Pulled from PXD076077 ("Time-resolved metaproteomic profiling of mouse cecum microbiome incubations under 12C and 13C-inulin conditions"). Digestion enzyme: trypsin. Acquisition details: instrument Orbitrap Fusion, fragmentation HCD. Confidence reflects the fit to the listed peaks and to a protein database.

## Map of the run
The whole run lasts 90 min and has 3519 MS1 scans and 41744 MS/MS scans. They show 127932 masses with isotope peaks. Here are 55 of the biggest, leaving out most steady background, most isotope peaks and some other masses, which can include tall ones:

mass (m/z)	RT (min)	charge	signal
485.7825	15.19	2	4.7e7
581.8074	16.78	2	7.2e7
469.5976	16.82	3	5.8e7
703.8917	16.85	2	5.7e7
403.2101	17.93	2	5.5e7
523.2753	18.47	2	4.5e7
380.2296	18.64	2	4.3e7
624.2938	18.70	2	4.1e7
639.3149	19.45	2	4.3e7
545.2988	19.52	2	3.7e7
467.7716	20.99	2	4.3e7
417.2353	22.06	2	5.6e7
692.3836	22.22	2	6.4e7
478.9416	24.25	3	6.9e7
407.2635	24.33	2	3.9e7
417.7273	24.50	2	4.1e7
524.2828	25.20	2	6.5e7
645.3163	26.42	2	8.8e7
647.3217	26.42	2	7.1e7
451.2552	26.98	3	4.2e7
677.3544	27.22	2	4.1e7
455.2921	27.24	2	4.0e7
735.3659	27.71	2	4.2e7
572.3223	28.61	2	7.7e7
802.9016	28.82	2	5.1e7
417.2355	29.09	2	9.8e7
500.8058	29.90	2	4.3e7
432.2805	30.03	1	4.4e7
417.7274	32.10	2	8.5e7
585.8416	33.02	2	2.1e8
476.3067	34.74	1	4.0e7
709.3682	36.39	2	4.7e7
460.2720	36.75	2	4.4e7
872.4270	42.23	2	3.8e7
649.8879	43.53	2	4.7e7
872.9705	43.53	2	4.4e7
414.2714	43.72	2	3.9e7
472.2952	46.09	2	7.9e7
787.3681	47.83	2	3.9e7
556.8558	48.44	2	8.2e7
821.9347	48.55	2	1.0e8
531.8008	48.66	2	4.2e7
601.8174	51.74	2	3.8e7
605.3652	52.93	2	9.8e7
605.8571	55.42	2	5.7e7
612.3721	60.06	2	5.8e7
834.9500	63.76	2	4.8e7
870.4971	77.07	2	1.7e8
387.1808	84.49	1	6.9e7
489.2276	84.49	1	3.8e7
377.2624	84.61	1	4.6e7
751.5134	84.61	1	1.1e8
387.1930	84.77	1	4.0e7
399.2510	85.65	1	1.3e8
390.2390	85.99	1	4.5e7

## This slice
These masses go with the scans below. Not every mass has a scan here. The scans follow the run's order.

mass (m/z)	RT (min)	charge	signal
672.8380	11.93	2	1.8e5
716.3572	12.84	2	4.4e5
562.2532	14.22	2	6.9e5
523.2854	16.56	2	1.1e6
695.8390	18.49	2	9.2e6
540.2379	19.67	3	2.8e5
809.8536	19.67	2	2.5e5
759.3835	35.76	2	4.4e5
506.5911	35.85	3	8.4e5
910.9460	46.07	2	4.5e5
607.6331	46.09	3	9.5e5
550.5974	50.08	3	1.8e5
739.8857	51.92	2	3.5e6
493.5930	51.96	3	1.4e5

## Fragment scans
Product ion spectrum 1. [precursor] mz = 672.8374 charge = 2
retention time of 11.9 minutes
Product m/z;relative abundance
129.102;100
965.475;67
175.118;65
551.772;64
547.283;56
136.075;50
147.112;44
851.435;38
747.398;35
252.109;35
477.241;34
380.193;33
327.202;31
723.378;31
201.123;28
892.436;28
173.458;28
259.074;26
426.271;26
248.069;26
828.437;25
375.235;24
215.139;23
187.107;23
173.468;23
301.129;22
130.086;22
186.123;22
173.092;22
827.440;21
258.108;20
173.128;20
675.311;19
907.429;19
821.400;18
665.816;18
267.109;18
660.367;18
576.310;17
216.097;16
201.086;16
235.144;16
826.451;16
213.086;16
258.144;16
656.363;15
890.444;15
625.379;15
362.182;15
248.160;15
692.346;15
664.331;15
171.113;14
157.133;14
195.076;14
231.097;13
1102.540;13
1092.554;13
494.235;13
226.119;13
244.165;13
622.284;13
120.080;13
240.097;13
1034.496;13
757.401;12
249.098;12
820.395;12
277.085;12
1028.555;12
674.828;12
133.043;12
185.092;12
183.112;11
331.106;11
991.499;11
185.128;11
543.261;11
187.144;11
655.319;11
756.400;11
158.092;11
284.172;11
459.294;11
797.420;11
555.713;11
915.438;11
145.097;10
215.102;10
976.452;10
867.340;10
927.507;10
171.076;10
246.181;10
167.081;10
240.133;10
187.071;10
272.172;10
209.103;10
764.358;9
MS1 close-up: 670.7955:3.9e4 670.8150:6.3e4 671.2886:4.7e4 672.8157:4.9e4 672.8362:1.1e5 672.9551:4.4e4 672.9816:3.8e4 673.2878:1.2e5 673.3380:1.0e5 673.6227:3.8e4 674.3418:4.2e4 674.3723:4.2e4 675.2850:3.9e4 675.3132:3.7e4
Ion assignments:
ion	m/z
imm(F)	120.08
y1-NH3	158.09
y1	175.12
a2	215.14
b3-H2O	362.18
b3	380.19
y4	477.24
b4	494.24
y9-NH3++	543.26
y9++	551.77
y5	576.31
y6	723.38
y7	851.44
y8	965.48
y9	1102.54
Candidate: LEHNQFVSTNR (confidence 99%)

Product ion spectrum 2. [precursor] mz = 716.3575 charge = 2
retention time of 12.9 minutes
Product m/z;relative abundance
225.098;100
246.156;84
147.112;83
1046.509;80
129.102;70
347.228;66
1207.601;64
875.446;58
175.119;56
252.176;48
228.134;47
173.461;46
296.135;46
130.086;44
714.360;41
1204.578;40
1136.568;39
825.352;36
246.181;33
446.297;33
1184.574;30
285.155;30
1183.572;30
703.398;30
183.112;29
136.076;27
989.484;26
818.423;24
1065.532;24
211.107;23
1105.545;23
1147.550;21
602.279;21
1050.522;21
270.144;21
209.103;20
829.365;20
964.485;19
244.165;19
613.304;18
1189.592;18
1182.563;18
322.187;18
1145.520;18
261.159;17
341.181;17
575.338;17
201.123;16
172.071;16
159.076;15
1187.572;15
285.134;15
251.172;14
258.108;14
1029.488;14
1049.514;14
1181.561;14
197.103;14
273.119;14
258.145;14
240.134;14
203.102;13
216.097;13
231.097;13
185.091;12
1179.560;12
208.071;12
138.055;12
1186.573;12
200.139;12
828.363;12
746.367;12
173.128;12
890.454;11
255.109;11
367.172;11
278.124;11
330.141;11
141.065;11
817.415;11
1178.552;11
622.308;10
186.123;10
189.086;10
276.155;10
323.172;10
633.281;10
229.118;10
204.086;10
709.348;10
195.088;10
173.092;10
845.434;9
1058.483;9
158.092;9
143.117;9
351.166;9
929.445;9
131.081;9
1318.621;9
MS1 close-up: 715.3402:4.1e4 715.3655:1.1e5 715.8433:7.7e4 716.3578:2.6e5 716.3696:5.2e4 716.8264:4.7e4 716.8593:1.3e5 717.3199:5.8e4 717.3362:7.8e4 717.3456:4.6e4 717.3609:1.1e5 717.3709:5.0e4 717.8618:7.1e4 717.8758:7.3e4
Ion assignments:
ion	m/z
y1-H2O	129.10
y1-NH3	130.09
y1	147.11
a2	200.14
b2-NH3	211.11
int GTG	216.10
b2	228.13
y2	246.18
int NGT-H2O	255.11
int NGT	273.12
b3	285.16
int NGTG	330.14
y3	347.23
y4	446.30
y5	575.34
y6	703.40
y7	818.42
y8	875.45
y9	989.48
y10-NH3	1029.49
y10	1046.51
y11	1147.55
y12-H2O	1186.57
y12-H2O M+1	1187.57
y12	1204.58
y13	1318.62
Candidate: INGTGNGDQEVTVK (confidence 99%)

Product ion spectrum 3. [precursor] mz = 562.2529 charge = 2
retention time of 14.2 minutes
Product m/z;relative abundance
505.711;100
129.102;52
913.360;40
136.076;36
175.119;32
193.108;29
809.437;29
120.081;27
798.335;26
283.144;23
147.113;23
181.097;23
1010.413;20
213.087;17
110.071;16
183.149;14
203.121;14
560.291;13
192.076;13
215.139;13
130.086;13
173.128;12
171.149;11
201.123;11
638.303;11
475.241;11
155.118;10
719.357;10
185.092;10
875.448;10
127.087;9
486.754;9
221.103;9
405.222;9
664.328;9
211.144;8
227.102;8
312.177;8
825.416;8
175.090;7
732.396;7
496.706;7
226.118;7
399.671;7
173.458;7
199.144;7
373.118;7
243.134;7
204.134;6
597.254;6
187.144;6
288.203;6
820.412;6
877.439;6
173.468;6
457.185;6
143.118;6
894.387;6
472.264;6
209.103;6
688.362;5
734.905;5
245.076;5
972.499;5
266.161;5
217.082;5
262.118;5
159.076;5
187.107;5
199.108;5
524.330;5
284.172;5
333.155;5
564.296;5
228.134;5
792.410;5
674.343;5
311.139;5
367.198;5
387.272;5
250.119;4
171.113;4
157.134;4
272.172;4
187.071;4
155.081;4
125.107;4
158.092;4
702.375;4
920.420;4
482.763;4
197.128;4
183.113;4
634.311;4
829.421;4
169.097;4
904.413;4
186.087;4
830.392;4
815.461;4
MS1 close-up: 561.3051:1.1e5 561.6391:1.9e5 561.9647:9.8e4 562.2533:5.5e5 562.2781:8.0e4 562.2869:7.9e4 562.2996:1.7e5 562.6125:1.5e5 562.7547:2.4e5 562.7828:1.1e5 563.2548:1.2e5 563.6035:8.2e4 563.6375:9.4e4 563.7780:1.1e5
Ion assignments:
ion	m/z
imm(H)	110.07
imm(Y)	136.08
y1-NH3	158.09
y1	175.12
a2	183.15
b2	211.14
y4-NH3++	311.14
y2	312.18
int PDC(+57.02)	373.12
y5++	399.67
y6++	457.19
y3	475.24
y7-H2O++	496.71
y7++	505.71
y4	638.30
y5	798.34
y6	913.36
y7	1010.41
Candidate: LPDC(+57.02)YYHR (confidence 99%)

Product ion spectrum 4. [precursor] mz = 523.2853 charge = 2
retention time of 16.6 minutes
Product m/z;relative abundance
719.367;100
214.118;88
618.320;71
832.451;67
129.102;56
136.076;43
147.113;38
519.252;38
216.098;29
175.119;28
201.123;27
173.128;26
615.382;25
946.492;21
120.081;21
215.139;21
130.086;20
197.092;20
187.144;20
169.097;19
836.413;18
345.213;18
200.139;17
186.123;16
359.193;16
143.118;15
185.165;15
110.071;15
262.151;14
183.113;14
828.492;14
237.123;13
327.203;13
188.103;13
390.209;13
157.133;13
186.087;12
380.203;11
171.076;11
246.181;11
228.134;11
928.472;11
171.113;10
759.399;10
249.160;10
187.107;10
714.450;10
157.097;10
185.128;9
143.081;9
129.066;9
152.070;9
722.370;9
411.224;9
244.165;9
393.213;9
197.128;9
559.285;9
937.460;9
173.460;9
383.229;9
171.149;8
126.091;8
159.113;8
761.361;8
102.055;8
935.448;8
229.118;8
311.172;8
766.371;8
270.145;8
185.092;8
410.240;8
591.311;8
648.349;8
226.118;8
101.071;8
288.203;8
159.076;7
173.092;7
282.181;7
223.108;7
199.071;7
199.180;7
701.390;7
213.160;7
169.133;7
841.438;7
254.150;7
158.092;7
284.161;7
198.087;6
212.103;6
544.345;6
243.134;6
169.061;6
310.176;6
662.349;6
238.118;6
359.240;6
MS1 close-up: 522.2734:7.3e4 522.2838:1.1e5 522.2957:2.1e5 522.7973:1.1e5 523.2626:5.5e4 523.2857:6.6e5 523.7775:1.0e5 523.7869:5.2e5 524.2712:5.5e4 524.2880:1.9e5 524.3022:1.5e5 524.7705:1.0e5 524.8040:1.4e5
Ion assignments:
ion	m/z
imm(E)	102.06
y1-NH3	158.09
y1	175.12
a2	186.12
b2-NH3	197.09
b2	214.12
b3-NH3	310.18
b3	327.20
y3	390.21
b4-H2O	410.24
b4-NH3	411.22
y4	519.25
y5	618.32
y6	719.37
y7	832.45
y8	946.49
Candidate: VNLTVENTR (confidence 99%)

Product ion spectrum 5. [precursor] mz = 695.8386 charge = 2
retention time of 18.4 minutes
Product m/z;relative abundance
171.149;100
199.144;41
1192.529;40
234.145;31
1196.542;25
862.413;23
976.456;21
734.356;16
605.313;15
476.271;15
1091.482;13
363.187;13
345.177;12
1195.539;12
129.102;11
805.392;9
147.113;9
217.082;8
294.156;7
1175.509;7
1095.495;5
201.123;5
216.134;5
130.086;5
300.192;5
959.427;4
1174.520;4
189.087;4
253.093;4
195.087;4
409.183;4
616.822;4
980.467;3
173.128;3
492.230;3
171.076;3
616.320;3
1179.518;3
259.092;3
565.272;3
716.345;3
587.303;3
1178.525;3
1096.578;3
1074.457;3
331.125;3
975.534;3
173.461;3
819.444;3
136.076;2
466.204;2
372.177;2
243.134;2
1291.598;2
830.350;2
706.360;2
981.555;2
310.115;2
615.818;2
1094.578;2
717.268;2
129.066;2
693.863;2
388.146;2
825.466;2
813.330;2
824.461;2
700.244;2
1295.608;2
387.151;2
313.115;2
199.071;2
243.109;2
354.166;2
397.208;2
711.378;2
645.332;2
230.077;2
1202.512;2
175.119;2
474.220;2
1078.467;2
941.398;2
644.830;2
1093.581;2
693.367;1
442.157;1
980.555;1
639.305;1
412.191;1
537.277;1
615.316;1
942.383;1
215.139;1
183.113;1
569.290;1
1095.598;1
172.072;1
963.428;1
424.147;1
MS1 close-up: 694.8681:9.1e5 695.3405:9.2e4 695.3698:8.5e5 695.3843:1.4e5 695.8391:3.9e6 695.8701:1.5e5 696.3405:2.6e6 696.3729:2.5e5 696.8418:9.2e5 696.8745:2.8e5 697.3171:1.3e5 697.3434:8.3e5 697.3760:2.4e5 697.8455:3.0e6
Ion assignments:
ion	m/z
int GA	129.07
y1-H2O	129.10
y1-NH3	130.09
y1	147.11
a2	171.15
int NG	172.07
int VT-CO	173.13
int VT-H2O	183.11
int TD-CO	189.09
int TD-H2O	199.07
b2	199.14
int VT	201.12
int EL-CO	215.14
y2-H2O	216.13
int TD	217.08
int DN	230.08
y2	234.15
int NGA	243.11
int EL	243.13
int EE	259.09
b3	300.19
int TDN-H2O	313.12
int TDN	331.13
y3-H2O	345.18
int EEL-H2O	354.17
y3	363.19
int EEL	372.18
int GAEE	387.15
int TDNG	388.15
b4-H2O	397.21
y4	476.27
y5-H2O	587.30
y5	605.31
b7-H2O	639.31
y6-H2O	716.35
y6	734.36
y7	805.39
y8	862.41
y9-NH3	959.43
y9	976.46
y10-NH3	1074.46
y10	1091.48
y11-H2O	1174.52
y11-NH3	1175.51
y11	1192.53
y12	1291.60
Candidate: VVTDNGAEELESK (confidence 99%)

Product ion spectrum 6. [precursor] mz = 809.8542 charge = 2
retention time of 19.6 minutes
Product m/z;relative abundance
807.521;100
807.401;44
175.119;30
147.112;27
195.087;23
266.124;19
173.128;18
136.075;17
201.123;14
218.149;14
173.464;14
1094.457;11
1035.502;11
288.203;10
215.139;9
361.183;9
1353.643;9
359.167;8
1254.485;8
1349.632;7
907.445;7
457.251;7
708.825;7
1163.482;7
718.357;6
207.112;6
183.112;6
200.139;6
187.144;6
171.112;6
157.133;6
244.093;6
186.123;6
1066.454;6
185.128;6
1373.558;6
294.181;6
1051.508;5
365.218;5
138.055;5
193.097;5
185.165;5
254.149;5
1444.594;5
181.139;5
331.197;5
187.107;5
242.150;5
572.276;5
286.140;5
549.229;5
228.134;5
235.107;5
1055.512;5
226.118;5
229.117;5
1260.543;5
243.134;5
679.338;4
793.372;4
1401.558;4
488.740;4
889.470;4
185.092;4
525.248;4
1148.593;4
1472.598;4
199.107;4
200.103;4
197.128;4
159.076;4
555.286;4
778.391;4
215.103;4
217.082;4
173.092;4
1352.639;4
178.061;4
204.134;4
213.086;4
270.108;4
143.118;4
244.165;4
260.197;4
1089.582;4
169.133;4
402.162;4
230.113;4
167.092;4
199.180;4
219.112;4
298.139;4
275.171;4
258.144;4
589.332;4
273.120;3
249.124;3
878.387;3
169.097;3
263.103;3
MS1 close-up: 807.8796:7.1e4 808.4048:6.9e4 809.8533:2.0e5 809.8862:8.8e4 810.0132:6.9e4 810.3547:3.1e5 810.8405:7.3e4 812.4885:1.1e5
Ion assignments:
ion	m/z
imm(Y)	136.08
y1	147.11
y2-H2O	200.14
y2-NH3	201.12
y2	218.15
b3	359.17
y3	365.22
y4	525.25
b5	555.29
y11++	708.83
b6	718.36
b7	878.39
a9	1066.45
b9	1094.46
y9	1163.48
b10	1254.49
y10	1260.54
a11	1373.56
b11	1401.56
a12	1444.59
b12	1472.60
Candidate: SDRPVYC(+57.02)SEC(+57.02)FAK (confidence 99%)

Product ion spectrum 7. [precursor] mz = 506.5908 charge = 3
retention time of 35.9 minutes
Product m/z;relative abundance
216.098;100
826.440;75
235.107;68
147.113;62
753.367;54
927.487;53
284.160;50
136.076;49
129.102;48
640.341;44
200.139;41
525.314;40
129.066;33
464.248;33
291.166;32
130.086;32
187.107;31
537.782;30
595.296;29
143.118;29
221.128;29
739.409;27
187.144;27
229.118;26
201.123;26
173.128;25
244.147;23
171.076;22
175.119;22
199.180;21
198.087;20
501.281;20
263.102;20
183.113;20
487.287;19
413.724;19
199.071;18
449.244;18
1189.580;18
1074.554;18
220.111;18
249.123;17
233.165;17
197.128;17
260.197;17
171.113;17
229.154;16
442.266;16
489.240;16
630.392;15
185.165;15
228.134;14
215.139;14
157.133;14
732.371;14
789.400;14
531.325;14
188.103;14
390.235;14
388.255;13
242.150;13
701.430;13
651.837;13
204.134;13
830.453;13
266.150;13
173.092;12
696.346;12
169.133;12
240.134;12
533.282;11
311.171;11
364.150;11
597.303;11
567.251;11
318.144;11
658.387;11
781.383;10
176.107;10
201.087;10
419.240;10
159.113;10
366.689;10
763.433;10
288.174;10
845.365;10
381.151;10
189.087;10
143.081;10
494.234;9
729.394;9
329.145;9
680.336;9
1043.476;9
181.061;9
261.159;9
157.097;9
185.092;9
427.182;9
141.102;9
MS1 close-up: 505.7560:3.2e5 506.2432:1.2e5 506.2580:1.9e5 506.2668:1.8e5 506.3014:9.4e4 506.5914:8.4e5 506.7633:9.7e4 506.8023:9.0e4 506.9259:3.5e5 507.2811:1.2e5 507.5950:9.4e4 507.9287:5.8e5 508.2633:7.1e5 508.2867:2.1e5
Ion assignments:
ion	m/z
y1-H2O	129.10
y1-NH3	130.09
y1	147.11
a2	188.10
b2-H2O	198.09
b2-NH3	199.07
b2	216.10
y2	260.20
b3-H2O	311.17
int DFT	364.15
int DHQ	381.15
y3	388.26
y7++	413.72
b4-NH3	427.18
y8++	464.25
int DHQI	494.23
y4	525.31
y9++	537.78
y10++	595.30
y5	640.34
y11++	651.84
y6	739.41
y7	826.44
y8	927.49
y9	1074.55
y10	1189.58
Candidate: TNIDFTSVDHQIK (confidence 99%)

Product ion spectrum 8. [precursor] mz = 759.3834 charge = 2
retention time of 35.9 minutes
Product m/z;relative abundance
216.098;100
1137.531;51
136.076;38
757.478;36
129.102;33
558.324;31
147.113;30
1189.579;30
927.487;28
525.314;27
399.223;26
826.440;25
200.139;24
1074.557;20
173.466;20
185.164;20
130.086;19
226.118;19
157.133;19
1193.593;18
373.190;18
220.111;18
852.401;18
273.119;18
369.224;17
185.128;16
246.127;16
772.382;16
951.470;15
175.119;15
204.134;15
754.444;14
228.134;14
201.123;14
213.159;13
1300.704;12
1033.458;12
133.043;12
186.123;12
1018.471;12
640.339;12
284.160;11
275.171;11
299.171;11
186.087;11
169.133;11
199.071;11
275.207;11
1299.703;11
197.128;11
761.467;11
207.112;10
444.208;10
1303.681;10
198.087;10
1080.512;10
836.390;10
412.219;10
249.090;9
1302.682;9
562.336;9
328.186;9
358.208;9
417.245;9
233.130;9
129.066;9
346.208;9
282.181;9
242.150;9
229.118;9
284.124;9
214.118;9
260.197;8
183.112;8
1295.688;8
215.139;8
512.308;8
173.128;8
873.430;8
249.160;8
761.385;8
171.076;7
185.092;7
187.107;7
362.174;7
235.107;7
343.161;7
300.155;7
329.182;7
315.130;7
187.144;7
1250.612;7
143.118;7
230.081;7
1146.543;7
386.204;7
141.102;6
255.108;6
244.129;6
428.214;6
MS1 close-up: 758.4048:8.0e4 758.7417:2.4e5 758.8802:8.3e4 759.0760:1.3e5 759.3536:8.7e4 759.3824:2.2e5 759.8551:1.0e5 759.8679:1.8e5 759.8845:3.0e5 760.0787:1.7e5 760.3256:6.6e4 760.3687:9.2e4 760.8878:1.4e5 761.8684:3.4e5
The same neutral mass as scan 7, in a different charge state and at about the same time. Shared peaks include that scan's y1, y2, y4, y5, y7, y8, y9 and y10.
Ion assignments:
ion	m/z
y1-H2O	129.10
y1-NH3	130.09
y1	147.11
b2-H2O	198.09
b2-NH3	199.07
b2	216.10
y2	260.20
b3	329.18
int NID	343.16
b4	444.21
y4	525.31
y5	640.34
y7	826.44
y8	927.49
y9	1074.56
y10	1189.58
Candidate: TNIDFTSVDHQIK (confidence 99%)

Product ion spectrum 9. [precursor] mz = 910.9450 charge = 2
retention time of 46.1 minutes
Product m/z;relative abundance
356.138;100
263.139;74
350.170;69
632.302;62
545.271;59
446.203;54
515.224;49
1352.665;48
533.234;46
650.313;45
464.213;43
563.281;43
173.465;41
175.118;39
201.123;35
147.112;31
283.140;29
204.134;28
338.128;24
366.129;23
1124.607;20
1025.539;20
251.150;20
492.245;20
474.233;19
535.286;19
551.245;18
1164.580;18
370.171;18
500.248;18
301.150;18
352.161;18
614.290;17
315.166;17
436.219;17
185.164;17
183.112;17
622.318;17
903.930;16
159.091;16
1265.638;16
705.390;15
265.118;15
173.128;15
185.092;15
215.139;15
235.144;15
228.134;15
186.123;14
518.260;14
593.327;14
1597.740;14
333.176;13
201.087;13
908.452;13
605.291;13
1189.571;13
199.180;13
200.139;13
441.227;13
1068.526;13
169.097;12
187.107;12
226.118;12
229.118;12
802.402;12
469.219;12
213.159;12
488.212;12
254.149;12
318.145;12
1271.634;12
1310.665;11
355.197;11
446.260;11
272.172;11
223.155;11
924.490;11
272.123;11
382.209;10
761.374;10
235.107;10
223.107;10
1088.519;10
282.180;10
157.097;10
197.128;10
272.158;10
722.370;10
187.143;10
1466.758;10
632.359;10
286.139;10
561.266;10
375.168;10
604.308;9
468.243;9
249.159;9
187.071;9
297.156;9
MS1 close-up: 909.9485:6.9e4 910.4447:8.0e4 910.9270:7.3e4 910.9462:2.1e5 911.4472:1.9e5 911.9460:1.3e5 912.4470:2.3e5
Ion assignments:
ion	m/z
y1	147.11
y2-H2O	186.12
y2-NH3	187.11
y2	204.13
y3-H2O	315.17
y3	333.18
b3-H2O	338.13
b3	356.14
a4	441.23
y4	446.26
b4	469.22
y5	593.33
y6	722.37
y12	1164.58
y13	1265.64
y14	1352.67
Candidate: MSHISTGGGASLEFLEGK (confidence 99%)

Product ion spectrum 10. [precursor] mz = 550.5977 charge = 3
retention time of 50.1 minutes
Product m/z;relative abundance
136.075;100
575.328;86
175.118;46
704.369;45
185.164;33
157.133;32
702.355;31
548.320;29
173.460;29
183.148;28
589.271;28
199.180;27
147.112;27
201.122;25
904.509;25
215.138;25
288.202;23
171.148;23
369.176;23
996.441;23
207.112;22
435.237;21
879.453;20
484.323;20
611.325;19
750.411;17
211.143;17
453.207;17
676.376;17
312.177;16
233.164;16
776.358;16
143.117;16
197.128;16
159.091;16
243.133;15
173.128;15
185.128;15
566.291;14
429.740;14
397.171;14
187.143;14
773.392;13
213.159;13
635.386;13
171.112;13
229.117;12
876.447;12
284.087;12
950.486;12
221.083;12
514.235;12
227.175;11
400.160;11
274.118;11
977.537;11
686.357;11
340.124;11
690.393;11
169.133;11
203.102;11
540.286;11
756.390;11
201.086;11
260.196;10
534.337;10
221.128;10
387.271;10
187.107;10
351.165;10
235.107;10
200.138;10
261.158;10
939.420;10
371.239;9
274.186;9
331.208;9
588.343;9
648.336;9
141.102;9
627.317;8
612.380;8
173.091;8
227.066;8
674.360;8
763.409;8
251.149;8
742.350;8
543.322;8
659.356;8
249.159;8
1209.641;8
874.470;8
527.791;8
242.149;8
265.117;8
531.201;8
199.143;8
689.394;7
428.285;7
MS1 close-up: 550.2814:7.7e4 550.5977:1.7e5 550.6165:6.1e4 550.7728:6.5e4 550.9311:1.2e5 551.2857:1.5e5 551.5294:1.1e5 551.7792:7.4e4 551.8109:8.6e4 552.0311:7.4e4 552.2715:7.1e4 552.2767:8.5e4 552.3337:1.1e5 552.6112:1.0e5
Ion assignments:
ion	m/z
y1	175.12
y2	288.20
y3-CH4SO	371.24
y3	435.24
y4-CH4SO	484.32
b4	531.20
y4	548.32
y5-CH4SO	612.38
y5-NH3	659.36
y5	676.38
y11++	702.36
Candidate: MDFHLSNEQLM(+15.99)LR (confidence 90%)
Likely also present: SDHILIGGGM(+15.99)AYTFLAAQGHK, charge 4, m/z 551.53; its peaks: y1 147.11, b3 340.12, b4 453.21, y5 540.29, b5 566.29, y6 611.33

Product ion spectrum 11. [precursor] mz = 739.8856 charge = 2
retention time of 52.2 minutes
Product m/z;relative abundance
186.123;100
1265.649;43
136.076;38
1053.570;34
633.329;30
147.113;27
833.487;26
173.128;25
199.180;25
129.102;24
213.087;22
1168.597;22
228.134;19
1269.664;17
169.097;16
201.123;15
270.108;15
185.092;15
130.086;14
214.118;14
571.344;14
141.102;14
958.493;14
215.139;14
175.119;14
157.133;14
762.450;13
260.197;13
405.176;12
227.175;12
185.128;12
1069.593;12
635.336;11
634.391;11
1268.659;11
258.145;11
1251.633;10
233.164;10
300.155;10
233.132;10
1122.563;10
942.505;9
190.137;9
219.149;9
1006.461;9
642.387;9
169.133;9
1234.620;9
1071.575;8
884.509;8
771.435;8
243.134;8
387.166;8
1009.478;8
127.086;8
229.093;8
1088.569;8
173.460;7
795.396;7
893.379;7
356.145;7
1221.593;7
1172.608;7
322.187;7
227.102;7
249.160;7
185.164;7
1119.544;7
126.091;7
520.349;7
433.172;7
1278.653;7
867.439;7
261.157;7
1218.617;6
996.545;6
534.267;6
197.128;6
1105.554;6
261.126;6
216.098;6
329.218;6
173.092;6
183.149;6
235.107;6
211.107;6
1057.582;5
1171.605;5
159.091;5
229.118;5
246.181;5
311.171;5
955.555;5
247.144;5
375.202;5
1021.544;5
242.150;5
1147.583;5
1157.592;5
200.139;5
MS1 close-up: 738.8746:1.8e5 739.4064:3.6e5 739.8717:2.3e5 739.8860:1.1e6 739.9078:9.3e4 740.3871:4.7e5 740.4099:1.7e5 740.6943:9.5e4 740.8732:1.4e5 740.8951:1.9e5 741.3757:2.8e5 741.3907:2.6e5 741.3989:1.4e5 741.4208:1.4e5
Ion assignments:
ion	m/z
y1-H2O	129.10
y1-NH3	130.09
imm(Y)	136.08
y1	147.11
a2	186.12
b2	214.12
y2	260.20
int PDG	270.11
b3	311.17
int NFL	375.20
int PDGY	433.17
y4	520.35
y11++	633.33
y5	634.39
y6	762.45
y7	833.49
y8	996.55
y9	1053.57
y10	1168.60
y11	1265.65
Candidate: NVPDGYAQNFLIK (confidence 99%)

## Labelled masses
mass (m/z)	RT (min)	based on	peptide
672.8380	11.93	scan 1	LEHNQFVSTNR
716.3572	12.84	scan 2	INGTGNGDQEVTVK
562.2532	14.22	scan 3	LPDC(+57.02)YYHR
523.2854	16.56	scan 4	VNLTVENTR
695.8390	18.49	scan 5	VVTDNGAEELESK
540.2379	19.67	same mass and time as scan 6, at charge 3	SDRPVYC(+57.02)SEC(+57.02)FAK
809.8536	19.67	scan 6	SDRPVYC(+57.02)SEC(+57.02)FAK
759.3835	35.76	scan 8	TNIDFTSVDHQIK
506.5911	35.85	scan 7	TNIDFTSVDHQIK
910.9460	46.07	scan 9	MSHISTGGGASLEFLEGK
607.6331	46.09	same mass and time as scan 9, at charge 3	MSHISTGGGASLEFLEGK
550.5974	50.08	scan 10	MDFHLSNEQLM(+15.99)LR
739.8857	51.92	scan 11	NVPDGYAQNFLIK
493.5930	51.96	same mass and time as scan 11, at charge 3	NVPDGYAQNFLIK